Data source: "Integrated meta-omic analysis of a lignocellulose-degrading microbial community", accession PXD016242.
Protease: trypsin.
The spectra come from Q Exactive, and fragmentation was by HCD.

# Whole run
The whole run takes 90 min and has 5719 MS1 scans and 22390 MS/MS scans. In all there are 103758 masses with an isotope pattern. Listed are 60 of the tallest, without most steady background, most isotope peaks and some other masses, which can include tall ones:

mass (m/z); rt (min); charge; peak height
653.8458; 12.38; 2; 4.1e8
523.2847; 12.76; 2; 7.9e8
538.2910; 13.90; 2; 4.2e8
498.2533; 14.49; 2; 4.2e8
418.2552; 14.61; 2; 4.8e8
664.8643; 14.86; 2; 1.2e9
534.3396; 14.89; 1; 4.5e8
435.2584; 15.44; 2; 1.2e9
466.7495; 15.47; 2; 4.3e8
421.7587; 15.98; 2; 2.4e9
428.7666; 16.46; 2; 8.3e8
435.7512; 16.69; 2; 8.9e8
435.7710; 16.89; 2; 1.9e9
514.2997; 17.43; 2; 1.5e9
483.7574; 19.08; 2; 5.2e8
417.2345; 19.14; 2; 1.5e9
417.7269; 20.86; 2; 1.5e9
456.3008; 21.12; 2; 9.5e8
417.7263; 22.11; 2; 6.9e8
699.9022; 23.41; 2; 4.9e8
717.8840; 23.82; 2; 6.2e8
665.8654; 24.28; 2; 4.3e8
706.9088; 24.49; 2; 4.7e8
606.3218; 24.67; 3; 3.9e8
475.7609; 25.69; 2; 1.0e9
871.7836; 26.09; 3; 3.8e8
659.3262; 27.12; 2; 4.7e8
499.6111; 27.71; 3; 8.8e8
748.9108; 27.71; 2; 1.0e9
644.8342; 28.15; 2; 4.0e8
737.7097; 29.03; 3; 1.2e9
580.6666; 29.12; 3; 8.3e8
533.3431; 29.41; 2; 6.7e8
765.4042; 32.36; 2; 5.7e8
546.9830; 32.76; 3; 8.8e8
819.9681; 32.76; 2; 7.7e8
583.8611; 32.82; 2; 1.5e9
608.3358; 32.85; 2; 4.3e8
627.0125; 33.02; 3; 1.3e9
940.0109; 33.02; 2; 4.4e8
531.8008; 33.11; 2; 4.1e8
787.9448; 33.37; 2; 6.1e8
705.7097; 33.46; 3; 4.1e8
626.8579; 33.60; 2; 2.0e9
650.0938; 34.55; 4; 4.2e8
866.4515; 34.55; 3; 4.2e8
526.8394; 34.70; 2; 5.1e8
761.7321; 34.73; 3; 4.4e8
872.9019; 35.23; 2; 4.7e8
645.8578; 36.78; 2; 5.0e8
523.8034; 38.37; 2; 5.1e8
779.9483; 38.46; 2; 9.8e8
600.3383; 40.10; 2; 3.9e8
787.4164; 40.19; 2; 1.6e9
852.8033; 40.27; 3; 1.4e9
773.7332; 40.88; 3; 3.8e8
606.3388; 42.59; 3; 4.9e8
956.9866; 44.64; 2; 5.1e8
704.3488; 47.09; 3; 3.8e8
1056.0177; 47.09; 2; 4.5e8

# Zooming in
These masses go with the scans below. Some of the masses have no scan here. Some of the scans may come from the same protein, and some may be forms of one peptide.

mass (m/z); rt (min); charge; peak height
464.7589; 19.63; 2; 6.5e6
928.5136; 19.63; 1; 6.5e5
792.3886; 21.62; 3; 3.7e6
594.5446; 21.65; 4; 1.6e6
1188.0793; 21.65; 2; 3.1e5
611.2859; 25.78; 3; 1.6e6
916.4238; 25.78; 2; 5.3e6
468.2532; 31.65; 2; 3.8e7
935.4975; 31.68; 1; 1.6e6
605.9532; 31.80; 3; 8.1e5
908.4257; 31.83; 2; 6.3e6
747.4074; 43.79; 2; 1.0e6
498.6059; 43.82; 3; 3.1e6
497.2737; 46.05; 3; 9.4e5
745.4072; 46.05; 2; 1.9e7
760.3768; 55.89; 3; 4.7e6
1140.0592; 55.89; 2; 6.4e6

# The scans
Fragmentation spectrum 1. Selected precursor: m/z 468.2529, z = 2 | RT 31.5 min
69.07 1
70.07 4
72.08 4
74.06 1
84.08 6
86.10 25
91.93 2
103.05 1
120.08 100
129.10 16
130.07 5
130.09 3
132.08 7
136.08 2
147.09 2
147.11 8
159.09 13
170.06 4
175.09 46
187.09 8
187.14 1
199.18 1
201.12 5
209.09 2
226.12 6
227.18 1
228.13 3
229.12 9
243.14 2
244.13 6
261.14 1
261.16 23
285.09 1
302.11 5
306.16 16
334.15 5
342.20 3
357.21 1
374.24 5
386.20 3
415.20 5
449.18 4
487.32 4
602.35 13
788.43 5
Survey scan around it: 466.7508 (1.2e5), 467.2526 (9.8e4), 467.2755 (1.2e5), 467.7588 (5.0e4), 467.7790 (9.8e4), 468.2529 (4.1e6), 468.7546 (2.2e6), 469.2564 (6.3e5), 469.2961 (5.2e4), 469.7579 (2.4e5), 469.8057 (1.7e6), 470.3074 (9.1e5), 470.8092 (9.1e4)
Peak identities:
immonium F: 120.08
immonium L/I: 86.10
y2: 261.16
a2: 306.16
y1-H2O: 129.10
y5: 602.35
immonium W: 159.09
internal DL: 229.12
y1: 147.11
immonium K-NH3: 84.08
y2-NH3: 244.13
y3: 374.24
internal WDL: 415.20
b2: 334.15
y6: 788.43
internal DL-CO: 201.12
internal WD: 302.11
y4: 487.32
b3: 449.18
y1-NH3: 130.09
y6-NH3^2: 386.20
internal DLI: 342.20
internal IN: 228.13
y2-H2O: 243.14
internal LI-CO: 199.18
internal LI: 227.18
y3-NH3: 357.21
Proposed peptides: {"FWDLINK": "99%"}
Protein: Extracellular solute-binding protein family 3 (Cthe_2789, A3DJ59, Acetivibrio thermocellus)

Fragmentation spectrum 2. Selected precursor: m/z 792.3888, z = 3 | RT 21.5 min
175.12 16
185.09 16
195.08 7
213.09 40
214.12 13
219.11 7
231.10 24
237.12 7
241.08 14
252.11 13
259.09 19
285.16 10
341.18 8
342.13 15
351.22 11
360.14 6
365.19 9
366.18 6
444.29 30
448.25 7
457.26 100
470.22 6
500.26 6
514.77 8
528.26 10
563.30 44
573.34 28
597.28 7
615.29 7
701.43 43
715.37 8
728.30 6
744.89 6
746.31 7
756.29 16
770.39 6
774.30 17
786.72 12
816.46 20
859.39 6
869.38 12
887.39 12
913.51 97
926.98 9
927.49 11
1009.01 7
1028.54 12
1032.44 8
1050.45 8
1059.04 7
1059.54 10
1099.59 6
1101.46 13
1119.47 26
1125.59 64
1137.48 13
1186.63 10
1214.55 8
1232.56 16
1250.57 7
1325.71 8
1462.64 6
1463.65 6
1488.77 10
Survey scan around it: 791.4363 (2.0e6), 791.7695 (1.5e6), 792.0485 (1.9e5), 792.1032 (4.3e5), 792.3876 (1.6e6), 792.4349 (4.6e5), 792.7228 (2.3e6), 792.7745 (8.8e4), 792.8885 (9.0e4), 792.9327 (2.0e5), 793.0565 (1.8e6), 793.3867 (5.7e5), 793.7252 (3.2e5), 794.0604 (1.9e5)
Peak identities:
y8^2: 457.26
y8: 913.51
y10: 1125.59
y10^2: 563.30
y6: 701.43
internal PD: 213.09
y4: 444.29
y5: 573.34
b10-H2O: 1119.47
a2: 231.10
y7: 816.46
b2: 259.09
b7: 774.30
b11-H2O: 1232.56
y1: 175.12
internal PD-CO: 185.09
b7-H2O: 756.29
b3-H2O: 342.13
b2-H2O: 241.08
internal GGH: 252.11
b10: 1137.48
y9: 1028.54
parent-NH3^3: 786.72
b8-H2O: 869.38
b8: 887.39
y6^2: 351.22
y17^2 isotope: 927.49
y19^2 isotope: 1059.54
y13: 1488.77
internal GGHI: 365.19
y17^2: 926.98
y9^2: 514.77
b9-H2O: 1032.44
internal PDK: 341.18
b9: 1050.45
y12: 1325.71
a7: 746.31
b11: 1250.57
y8-H2O^2: 448.25
y19^2: 1059.04
b13 isotope: 1463.65
b13: 1462.64
b3: 360.14
a8: 859.39
y13^2: 744.89
internal PDKE: 470.22
Proposed peptides: {"EETYGGHIYSIPDPDKEGVIR": "99%"}
Protein: Extracellular solute-binding protein family 3 (Cthe_2789, A3DJ59, Acetivibrio thermocellus)

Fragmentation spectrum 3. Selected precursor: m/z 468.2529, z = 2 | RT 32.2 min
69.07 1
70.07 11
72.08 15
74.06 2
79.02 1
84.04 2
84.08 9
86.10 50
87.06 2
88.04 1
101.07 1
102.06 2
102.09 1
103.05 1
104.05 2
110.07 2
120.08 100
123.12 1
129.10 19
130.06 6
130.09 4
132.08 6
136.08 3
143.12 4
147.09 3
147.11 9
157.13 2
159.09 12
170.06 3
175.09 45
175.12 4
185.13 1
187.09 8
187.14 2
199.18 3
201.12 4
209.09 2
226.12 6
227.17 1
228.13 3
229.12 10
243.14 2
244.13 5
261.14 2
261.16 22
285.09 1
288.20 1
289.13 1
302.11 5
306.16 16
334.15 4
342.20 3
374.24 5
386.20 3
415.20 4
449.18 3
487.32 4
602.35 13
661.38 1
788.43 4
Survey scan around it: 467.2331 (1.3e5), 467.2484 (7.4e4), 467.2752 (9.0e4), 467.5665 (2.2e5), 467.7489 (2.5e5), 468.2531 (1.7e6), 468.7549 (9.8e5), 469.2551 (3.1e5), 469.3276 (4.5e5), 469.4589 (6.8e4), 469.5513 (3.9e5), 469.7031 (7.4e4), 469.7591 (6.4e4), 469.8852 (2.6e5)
Same precursor as scan 1. Recurring here: scan 1's b2, b3, y1, y2, y3, y4, y5 and y6.
Peak identities:
immonium F: 120.08
immonium L/I: 86.10
y2: 261.16
y1-H2O: 129.10
a2: 306.16
y5: 602.35
immonium W: 159.09
internal DL: 229.12
immonium K-NH3: 84.08
y1: 147.11
y2-NH3: 244.13
y3: 374.24
internal WD: 302.11
y1-NH3: 130.09
internal WDL: 415.20
internal DL-CO: 201.12
b2: 334.15
y4: 487.32
y6: 788.43
internal LI-CO: 199.18
internal DLI: 342.20
b3: 449.18
y6-NH3^2: 386.20
internal IN: 228.13
y2-H2O: 243.14
immonium N: 87.06
immonium D: 88.04
internal LI: 227.17
Proposed peptides: {"FWDLINK": "99%"}
Protein: Extracellular solute-binding protein family 3 (Cthe_2789, A3DJ59, Acetivibrio thermocellus)

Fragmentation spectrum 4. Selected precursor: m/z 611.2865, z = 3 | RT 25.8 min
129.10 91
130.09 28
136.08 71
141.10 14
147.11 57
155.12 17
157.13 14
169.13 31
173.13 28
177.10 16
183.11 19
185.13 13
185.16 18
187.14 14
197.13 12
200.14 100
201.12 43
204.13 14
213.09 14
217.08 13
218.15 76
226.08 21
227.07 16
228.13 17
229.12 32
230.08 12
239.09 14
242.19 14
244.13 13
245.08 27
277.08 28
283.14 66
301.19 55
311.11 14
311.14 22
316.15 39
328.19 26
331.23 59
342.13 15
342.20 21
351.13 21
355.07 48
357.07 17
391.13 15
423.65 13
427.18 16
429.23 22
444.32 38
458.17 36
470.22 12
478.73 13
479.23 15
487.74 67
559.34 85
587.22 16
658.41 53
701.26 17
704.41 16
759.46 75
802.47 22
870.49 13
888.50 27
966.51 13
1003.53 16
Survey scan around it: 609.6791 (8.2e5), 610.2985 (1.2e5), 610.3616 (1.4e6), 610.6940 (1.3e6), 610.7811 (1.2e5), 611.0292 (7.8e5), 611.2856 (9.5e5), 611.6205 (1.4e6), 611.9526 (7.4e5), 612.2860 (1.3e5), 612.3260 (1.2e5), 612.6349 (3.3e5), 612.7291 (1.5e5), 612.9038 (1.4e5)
Peak identities:
y2-H2O: 200.14
y1-H2O: 129.10
y5: 559.34
y2: 218.15
y7: 759.46
immonium Y: 136.08
a2: 283.14
y3: 331.23
y1: 147.11
y6: 658.41
y2-NH3: 201.12
internal TVD: 316.15
y4: 444.32
b3: 458.17
internal DI: 229.12
y1-NH3: 130.09
internal M[Oxidation]E: 277.08
internal DE: 245.08
y8: 888.50
internal VDI: 328.19
b2: 311.14
internal TVDI: 429.23
internal DII: 342.20
b5: 701.26
b4: 587.22
y9: 1003.53
internal DE-H2O: 227.07
internal M[Oxidation]EN: 391.13
internal YM[Oxidation]: 311.11
internal IA-CO: 157.13
y8-H2O: 870.49
internal DE-CO: 217.08
internal IA: 185.13
Proposed peptides: {"FYM[Oxidation]ENQDETVDIIAK": "99%"}
Protein: Extracellular solute-binding protein family 3 (Cthe_2789, A3DJ59, Acetivibrio thermocellus)

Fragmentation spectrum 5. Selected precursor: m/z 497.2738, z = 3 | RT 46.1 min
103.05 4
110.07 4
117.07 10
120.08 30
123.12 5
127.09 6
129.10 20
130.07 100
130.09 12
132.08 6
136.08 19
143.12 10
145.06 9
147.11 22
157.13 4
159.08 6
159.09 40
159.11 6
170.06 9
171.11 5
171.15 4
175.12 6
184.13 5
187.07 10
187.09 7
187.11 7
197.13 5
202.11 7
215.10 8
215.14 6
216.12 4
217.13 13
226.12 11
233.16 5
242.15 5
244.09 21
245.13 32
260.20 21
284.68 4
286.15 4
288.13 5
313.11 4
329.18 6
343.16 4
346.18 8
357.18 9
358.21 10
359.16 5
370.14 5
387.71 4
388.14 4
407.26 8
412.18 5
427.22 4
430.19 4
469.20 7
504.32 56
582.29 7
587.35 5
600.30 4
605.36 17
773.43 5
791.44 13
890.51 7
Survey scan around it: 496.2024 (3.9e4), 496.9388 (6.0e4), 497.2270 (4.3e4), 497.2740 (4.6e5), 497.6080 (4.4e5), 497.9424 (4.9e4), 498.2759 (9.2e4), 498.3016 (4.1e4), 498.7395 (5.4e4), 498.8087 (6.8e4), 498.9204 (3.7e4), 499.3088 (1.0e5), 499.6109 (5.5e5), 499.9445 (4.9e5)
Peak identities:
y4: 504.32
immonium W: 159.09
internal PF: 245.13
immonium F: 120.08
y1: 147.11
internal DAG: 244.09
y2: 260.20
y1-H2O: 129.10
y5: 605.36
y6: 791.44
internal PF-CO: 217.13
y1-NH3: 130.09
b3-H2O: 226.12
internal GI-CO: 143.12
internal PFI: 358.21
a2: 117.07
internal DA: 187.07
internal DAGI: 357.18
b2: 145.06
internal TPF: 346.18
internal VD: 215.10
y3: 407.26
b6-H2O: 469.20
internal SV: 187.11
b7-H2O: 582.29
y7: 890.51
internal SV-CO: 159.11
internal DA-CO: 159.08
b5-H2O: 412.18
b4: 359.16
internal GI: 171.11
y5-H2O: 587.35
internal AGI: 242.15
y6-H2O: 773.43
internal WT: 288.13
internal VDAG: 343.16
internal VW: 286.15
b7: 600.30
y6-NH3^2: 387.71
b5: 430.19
Proposed peptides: {"GSVDAGIVWTPFIK": "99%"}
Protein: Extracellular solute-binding protein family 3 (Cthe_2789, A3DJ59, Acetivibrio thermocellus)

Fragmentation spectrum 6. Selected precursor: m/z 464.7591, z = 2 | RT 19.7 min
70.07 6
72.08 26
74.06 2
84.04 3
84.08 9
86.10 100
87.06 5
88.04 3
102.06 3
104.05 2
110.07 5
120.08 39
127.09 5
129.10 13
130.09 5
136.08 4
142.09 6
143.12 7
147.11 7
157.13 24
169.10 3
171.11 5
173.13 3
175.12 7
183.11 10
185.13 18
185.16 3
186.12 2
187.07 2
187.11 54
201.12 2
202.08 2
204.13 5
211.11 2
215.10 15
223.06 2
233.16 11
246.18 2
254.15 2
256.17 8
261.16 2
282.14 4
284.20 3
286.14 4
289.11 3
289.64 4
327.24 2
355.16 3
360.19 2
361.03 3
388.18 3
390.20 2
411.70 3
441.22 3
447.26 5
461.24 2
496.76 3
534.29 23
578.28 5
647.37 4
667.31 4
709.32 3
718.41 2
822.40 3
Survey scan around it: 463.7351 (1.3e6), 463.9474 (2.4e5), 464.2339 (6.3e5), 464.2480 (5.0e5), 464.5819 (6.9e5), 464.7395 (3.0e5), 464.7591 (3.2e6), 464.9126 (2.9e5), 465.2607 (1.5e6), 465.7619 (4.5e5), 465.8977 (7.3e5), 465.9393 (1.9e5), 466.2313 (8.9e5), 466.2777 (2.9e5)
Peak identities:
immonium L/I: 86.10
immonium V: 72.08
y5: 534.29
y1-H2O: 129.10
a2: 183.11
immonium K-NH3: 84.08
y1: 147.11
y4: 447.26
y1-NH3: 130.09
immonium N: 87.06
y6: 647.37
b3: 282.14
internal VAL: 284.20
a1: 84.04
internal SSN: 289.11
internal SSNV: 388.18
y2: 246.18
a3: 254.15
y7: 718.41
b2: 211.11
Proposed peptides: {"[Gln->pyro-Glu]-QVALSSNVK": "99%"}
Protein: Extracellular solute-binding protein family 3 (Cthe_2789, A3DJ59, Acetivibrio thermocellus)
Looks chimeric with: DVAIAVLMHHER (3+), giving y1 175.12, b2 215.10, b3 286.14, y3 441.22, y4 578.28, y5 709.32, y6 822.40

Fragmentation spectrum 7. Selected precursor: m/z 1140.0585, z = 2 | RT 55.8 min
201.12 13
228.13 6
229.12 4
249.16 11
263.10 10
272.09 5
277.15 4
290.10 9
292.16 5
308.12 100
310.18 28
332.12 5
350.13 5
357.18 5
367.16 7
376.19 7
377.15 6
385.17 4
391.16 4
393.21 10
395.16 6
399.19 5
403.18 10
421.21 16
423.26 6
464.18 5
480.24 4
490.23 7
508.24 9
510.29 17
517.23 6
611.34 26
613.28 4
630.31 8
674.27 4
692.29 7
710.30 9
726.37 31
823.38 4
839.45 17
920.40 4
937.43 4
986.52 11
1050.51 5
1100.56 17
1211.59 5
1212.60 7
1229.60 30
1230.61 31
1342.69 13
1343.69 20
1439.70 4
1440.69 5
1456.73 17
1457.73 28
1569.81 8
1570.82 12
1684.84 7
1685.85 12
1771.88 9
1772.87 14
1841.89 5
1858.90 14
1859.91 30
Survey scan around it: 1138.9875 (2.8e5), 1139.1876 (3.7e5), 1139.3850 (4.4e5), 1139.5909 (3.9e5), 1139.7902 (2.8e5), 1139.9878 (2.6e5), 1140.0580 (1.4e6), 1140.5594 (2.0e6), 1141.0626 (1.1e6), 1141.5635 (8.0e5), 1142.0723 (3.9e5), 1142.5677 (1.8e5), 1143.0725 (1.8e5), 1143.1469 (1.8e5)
Peak identities:
b3: 308.12
y6: 726.37
y10 isotope: 1230.61
y10: 1229.60
y2: 310.18
y12 isotope: 1457.73
y5: 611.34
y11 isotope: 1343.69
y12: 1456.73
y7: 839.45
y9: 1100.56
y4: 510.29
b4: 421.21
y15 isotope: 1772.87
y16: 1858.90
internal IS: 201.12
y11: 1342.69
y13 isotope: 1570.82
y14 isotope: 1685.85
y8: 986.52
internal YI-CO: 249.16
a4: 393.21
internal ISSD: 403.18
internal SSD: 290.10
b5: 508.24
b7: 710.30
y15: 1771.88
y13: 1569.81
b5-H2O: 490.23
b7-H2O: 692.29
internal FID: 376.19
y14: 1684.84
y10-H2O isotope: 1212.60
y3: 423.26
internal LN: 228.13
y16-NH3: 1841.89
y10-H2O: 1211.59
b10: 1050.51
internal SSD-H2O: 272.09
internal NIE: 357.18
y2-H2O: 292.16
a5: 480.24
y12-NH3: 1439.70
internal ENF: 391.16
b9-NH3: 920.40
b9: 937.43
b8: 823.38
internal YI: 277.15
internal DL: 229.12
Proposed peptides: {"SGYISSDLNIENFIDTSIYK": "99%"}
Protein: Extracellular solute-binding protein family 3 (Cthe_2789, A3DJ59, Acetivibrio thermocellus)

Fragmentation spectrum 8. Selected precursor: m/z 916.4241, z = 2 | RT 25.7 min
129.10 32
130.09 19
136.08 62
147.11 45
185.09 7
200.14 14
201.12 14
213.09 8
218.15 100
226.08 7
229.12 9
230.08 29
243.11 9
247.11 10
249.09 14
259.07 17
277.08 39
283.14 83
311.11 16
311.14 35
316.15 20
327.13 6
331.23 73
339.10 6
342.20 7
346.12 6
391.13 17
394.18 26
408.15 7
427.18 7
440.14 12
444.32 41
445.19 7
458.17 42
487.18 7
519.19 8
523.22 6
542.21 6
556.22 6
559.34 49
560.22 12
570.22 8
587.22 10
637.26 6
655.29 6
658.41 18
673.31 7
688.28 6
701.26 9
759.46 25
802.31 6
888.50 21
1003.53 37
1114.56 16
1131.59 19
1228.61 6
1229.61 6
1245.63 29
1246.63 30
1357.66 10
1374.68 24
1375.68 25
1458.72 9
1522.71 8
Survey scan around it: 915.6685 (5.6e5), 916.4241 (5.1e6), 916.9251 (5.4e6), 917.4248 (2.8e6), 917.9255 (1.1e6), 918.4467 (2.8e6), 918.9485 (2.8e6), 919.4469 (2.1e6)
Same neutral mass as scan 4, in a different charge state and at about the same time. The peaks in common include that scan's y2, y3, y4, y5, y6, y7, y8 and y9.
Peak identities:
y2: 218.15
a2: 283.14
y3: 331.23
immonium Y: 136.08
y5: 559.34
y1: 147.11
b3: 458.17
y4: 444.32
internal M[Oxidation]E: 277.08
y9: 1003.53
b2: 311.14
y1-H2O: 129.10
y11 isotope: 1246.63
y11: 1245.63
b3-CH4SO: 394.18
y7: 759.46
y12 isotope: 1375.68
y12: 1374.68
y8: 888.50
internal TVD: 316.15
y10: 1131.59
y1-NH3: 130.09
y6: 658.41
internal M[Oxidation]EN: 391.13
internal M[Oxidation]E-H2O: 259.07
y10-NH3: 1114.56
internal YM[Oxidation]: 311.11
internal M[Oxidation]E-CO: 249.09
y2-NH3: 201.12
y2-H2O: 200.14
internal YM[Oxidation]E: 440.14
b4: 587.22
b5: 701.26
internal DI: 229.12
internal NQ: 243.11
internal M[Oxidation]ENQ: 519.19
internal DII: 342.20
internal DETV: 445.19
internal ENQD: 487.18
b4-CH4SO: 523.22
b5-CH4SO: 637.26
y11-NH3 isotope: 1229.61
internal DET: 346.12
y11-NH3: 1228.61
Proposed peptides: {"FYM[Oxidation]ENQDETVDIIAK": "99%"}
Protein: Extracellular solute-binding protein family 3 (Cthe_2789, A3DJ59, Acetivibrio thermocellus)

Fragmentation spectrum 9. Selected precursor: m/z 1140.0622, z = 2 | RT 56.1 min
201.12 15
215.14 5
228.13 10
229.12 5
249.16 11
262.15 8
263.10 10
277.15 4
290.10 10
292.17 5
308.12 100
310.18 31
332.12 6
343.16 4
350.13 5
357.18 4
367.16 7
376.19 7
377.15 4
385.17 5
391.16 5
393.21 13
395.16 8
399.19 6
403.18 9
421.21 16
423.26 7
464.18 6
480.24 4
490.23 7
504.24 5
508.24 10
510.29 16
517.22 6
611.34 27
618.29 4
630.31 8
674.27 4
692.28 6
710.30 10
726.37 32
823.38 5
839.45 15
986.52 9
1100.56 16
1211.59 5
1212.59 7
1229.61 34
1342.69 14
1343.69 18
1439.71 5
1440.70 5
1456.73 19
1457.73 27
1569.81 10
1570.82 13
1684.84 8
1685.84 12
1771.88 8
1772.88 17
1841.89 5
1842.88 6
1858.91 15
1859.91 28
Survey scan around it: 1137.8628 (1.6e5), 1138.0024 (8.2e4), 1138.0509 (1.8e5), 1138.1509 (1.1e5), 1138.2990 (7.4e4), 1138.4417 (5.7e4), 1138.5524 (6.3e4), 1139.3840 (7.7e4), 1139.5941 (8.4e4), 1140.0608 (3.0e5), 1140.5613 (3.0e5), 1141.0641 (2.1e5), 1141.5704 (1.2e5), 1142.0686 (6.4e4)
The same precursor as scan 7 and at about the same time. The peaks in common include scan 7's y9, y10, y11, y12, y13, y14, y15 and y16.
Peak identities:
b3: 308.12
y10: 1229.61
y6: 726.37
y2: 310.18
y16 isotope: 1859.91
y5: 611.34
y12 isotope: 1457.73
y12: 1456.73
y11 isotope: 1343.69
y4: 510.29
y9: 1100.56
b4: 421.21
y7: 839.45
internal IS: 201.12
y16: 1858.91
y11: 1342.69
a4: 393.21
y13 isotope: 1570.82
y14 isotope: 1685.84
internal YI-CO: 249.16
internal SSD: 290.10
b7: 710.30
y13: 1569.81
b5: 508.24
internal LN: 228.13
internal ISSD: 403.18
y8: 986.52
y15: 1771.88
y14: 1684.84
y3: 423.26
internal FID: 376.19
y10-H2O isotope: 1212.59
b5-H2O: 490.23
b7-H2O: 692.28
y16-NH3 isotope: 1842.88
y12-NH3: 1439.71
internal ENF: 391.16
internal IENF: 504.24
internal DL: 229.12
y16-NH3: 1841.89
y2-H2O: 292.17
b8: 823.38
y10-H2O: 1211.59
internal NIE: 357.18
a5: 480.24
internal YI: 277.15
internal DLN: 343.16
Proposed peptides: {"SGYISSDLNIENFIDTSIYK": "99%"}
Protein: Extracellular solute-binding protein family 3 (Cthe_2789, A3DJ59, Acetivibrio thermocellus)

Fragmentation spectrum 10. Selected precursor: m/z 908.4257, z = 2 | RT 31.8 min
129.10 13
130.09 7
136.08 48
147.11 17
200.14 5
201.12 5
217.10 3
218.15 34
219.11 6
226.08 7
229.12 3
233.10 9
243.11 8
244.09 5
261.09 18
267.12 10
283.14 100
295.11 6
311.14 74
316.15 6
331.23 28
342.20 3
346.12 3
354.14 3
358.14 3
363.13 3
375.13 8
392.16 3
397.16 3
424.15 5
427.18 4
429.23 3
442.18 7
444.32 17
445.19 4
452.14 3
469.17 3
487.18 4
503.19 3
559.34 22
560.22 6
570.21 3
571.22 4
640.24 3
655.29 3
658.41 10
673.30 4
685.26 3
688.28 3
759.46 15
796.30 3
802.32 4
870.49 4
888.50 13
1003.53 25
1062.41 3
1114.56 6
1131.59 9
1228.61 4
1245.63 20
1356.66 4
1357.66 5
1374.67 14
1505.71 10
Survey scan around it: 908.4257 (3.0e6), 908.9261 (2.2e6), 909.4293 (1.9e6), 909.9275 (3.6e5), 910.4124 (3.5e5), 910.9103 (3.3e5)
Compared with scan 8, this peptide measures about 16.00 Da lighter. The peaks in common include scan 8's y5, y6, y7, y8, y9, y10, y11 and y12. Moved by the same mass: that scan's b3 to 442.18, b4 to 571.22, b5 to 685.26.
Peak identities:
a2: 283.14
b2: 311.14
immonium Y: 136.08
y2: 218.15
y3: 331.23
y9: 1003.53
y5: 559.34
y11: 1245.63
internal ME: 261.09
y4: 444.32
y1: 147.11
y7: 759.46
y12: 1374.67
y1-H2O: 129.10
y8: 888.50
internal YM-CO: 267.12
y6: 658.41
y13: 1505.71
y10: 1131.59
internal ME-CO: 233.10
internal MEN: 375.13
internal NQ: 243.11
internal EN-H2O: 226.08
y1-NH3: 130.09
b3: 442.18
y10-NH3: 1114.56
internal YM: 295.11
internal TVD: 316.15
internal EN: 244.09
y2-H2O: 200.14
y2-NH3: 201.12
internal YME: 424.15
y12-NH3: 1357.66
internal ENQD: 487.18
y8-H2O: 870.49
b4: 571.22
y11-NH3: 1228.61
y12-H2O: 1356.66
internal DETV: 445.19
internal TVDI: 429.23
internal NQD: 358.14
internal MENQ: 503.19
internal DII: 342.20
internal DI: 229.12
internal DET: 346.12
b6-NH3: 796.30
b5: 685.26
Proposed peptides: {"FYMENQDETVDIIAK": "99%"}
Protein: Extracellular solute-binding protein family 3 (Cthe_2789, A3DJ59, Acetivibrio thermocellus)

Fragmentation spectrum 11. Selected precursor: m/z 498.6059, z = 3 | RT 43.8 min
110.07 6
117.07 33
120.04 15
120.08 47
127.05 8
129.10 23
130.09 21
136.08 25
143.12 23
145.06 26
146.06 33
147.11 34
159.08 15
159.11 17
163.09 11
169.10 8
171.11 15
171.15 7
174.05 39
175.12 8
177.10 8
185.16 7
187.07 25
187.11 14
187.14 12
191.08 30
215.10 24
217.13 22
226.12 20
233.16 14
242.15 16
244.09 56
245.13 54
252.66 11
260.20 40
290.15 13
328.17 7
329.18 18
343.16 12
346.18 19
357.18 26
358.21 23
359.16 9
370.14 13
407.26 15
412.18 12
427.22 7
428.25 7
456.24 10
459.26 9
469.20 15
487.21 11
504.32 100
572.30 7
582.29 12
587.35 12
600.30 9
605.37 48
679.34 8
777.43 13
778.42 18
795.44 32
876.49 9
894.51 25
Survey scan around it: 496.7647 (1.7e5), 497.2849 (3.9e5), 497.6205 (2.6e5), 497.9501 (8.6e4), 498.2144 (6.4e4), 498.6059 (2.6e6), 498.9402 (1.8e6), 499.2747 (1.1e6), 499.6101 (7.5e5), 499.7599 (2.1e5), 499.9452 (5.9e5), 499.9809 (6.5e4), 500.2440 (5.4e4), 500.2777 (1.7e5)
Relative to scan 5, the neutral mass is about 4.00 Da heavier. Shared peaks include that scan's b2, b4, b7, y1, y2, y3, y4 and y5. Moved by the same mass: that scan's y6 to 795.44, y7 to 894.51.
Peak identities:
y4: 504.32
internal DAG: 244.09
internal PF: 245.13
y5: 605.37
immonium F: 120.08
y2: 260.20
y1: 147.11
a2: 117.07
y6: 795.44
b2: 145.06
internal DAGI: 357.18
internal DA: 187.07
y7: 894.51
internal VD: 215.10
internal GI-CO: 143.12
internal PFI: 358.21
y1-H2O: 129.10
internal PF-CO: 217.13
y1-NH3: 130.09
b3-H2O: 226.12
internal TPF: 346.18
y6-NH3: 778.42
internal SV-CO: 159.11
internal AGI: 242.15
b6-H2O: 469.20
internal GI: 171.11
y3: 407.26
internal DA-CO: 159.08
internal SV: 187.11
internal VW[Trp->Kynurenin]: 290.15
y6-H2O: 777.43
internal VDAG: 343.16
b5-H2O: 412.18
y5-H2O: 587.35
b7-H2O: 582.29
b6: 487.21
y4^2: 252.66
b7: 600.30
internal TPFI: 459.26
y7-H2O: 876.49
b4: 359.16
b2-H2O: 127.05
internal SV-H2O: 169.10
a7: 572.30
internal TPF-H2O: 328.17
Proposed peptides: {"GSVDAGIVW[Trp->Kynurenin]TPFIK": "90%"}
Protein: Extracellular solute-binding protein family 3 (Cthe_2789, A3DJ59, Acetivibrio thermocellus)

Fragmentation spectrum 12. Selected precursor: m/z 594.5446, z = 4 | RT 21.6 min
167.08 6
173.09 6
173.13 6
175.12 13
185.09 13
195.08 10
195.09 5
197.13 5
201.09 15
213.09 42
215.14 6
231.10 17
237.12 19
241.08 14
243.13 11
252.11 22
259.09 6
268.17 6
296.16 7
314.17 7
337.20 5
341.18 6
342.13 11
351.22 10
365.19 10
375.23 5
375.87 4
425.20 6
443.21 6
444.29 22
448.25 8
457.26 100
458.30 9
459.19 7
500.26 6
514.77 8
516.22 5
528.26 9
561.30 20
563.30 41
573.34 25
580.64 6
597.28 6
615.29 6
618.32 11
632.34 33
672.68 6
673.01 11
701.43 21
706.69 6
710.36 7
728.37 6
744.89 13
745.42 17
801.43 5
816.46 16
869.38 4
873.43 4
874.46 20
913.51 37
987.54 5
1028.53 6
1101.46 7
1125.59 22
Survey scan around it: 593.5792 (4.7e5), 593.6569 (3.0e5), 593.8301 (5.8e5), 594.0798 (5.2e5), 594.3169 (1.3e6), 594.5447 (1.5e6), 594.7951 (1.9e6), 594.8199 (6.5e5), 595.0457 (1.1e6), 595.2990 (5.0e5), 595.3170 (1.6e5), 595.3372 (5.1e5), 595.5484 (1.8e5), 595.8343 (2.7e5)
The same neutral mass as scan 2, in a different charge state and at about the same time. Recurring here: scan 2's y7, y8, y8^2, y9, y9^2, y10, y10^2 and y13^2.
Peak identities:
y8^2: 457.26
internal PD: 213.09
y10^2: 563.30
y8: 913.51
y5: 573.34
internal GGH: 252.11
y10: 1125.59
y4: 444.29
y6: 701.43
a2: 231.10
y7: 816.46
b2-H2O: 241.08
y1: 175.12
internal PD-CO: 185.09
y13^2: 744.89
y18^3 isotope: 673.01
b3-H2O: 342.13
y17^3: 618.32
y6^2: 351.22
internal GGHI: 365.19
y8-H2O^2: 448.25
y9^2: 514.77
internal PDK: 341.18
y9: 1028.53
b2: 259.09
y18^3: 672.68
y14^2: 801.43
internal GH: 195.09
y10^3: 375.87
b8-H2O: 869.38
Proposed peptides: {"EETYGGHIYSIPDPDKEGVIR": "99%"}
Protein: Extracellular solute-binding protein family 3 (Cthe_2789, A3DJ59, Acetivibrio thermocellus)

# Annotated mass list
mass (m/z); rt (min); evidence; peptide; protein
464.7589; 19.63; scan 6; [Gln->pyro-Glu]-QVALSSNVK; Extracellular solute-binding protein family 3 (A3DJ59)
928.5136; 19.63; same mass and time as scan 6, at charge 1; [Gln->pyro-Glu]-QVALSSNVK; Extracellular solute-binding protein family 3 (A3DJ59)
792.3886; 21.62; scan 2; EETYGGHIYSIPDPDKEGVIR; Extracellular solute-binding protein family 3 (A3DJ59)
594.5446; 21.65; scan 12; EETYGGHIYSIPDPDKEGVIR; Extracellular solute-binding protein family 3 (A3DJ59)
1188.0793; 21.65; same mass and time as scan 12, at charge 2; EETYGGHIYSIPDPDKEGVIR; Extracellular solute-binding protein family 3 (A3DJ59)
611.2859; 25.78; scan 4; FYM[Oxidation]ENQDETVDIIAK; Extracellular solute-binding protein family 3 (A3DJ59)
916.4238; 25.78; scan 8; FYM[Oxidation]ENQDETVDIIAK; Extracellular solute-binding protein family 3 (A3DJ59)
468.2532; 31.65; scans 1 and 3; FWDLINK; Extracellular solute-binding protein family 3 (A3DJ59)
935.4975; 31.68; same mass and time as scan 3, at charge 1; FWDLINK; Extracellular solute-binding protein family 3 (A3DJ59)
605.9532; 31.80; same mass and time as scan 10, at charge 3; FYMENQDETVDIIAK; Extracellular solute-binding protein family 3 (A3DJ59)
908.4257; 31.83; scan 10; FYMENQDETVDIIAK; Extracellular solute-binding protein family 3 (A3DJ59)
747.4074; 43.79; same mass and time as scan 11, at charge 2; GSVDAGIVW[Trp->Kynurenin]TPFIK; Extracellular solute-binding protein family 3 (A3DJ59)
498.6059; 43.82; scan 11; GSVDAGIVW[Trp->Kynurenin]TPFIK; Extracellular solute-binding protein family 3 (A3DJ59)
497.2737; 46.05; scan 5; GSVDAGIVWTPFIK; Extracellular solute-binding protein family 3 (A3DJ59)
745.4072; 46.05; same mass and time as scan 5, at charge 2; GSVDAGIVWTPFIK; Extracellular solute-binding protein family 3 (A3DJ59)
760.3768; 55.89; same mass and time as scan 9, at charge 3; SGYISSDLNIENFIDTSIYK; Extracellular solute-binding protein family 3 (A3DJ59)
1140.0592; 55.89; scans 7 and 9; SGYISSDLNIENFIDTSIYK; Extracellular solute-binding protein family 3 (A3DJ59)

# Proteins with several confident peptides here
- Scans 1, 2, 3, 4, 5, 6, 7, 8, 9, 10, 11 and 12: 6 peptides of Extracellular solute-binding protein family 3 (Cthe_2789, A3DJ59, Acetivibrio thermocellus). These scans cover residues 198-211, 236-244, 263-277 and 288-335 of its 360 residues.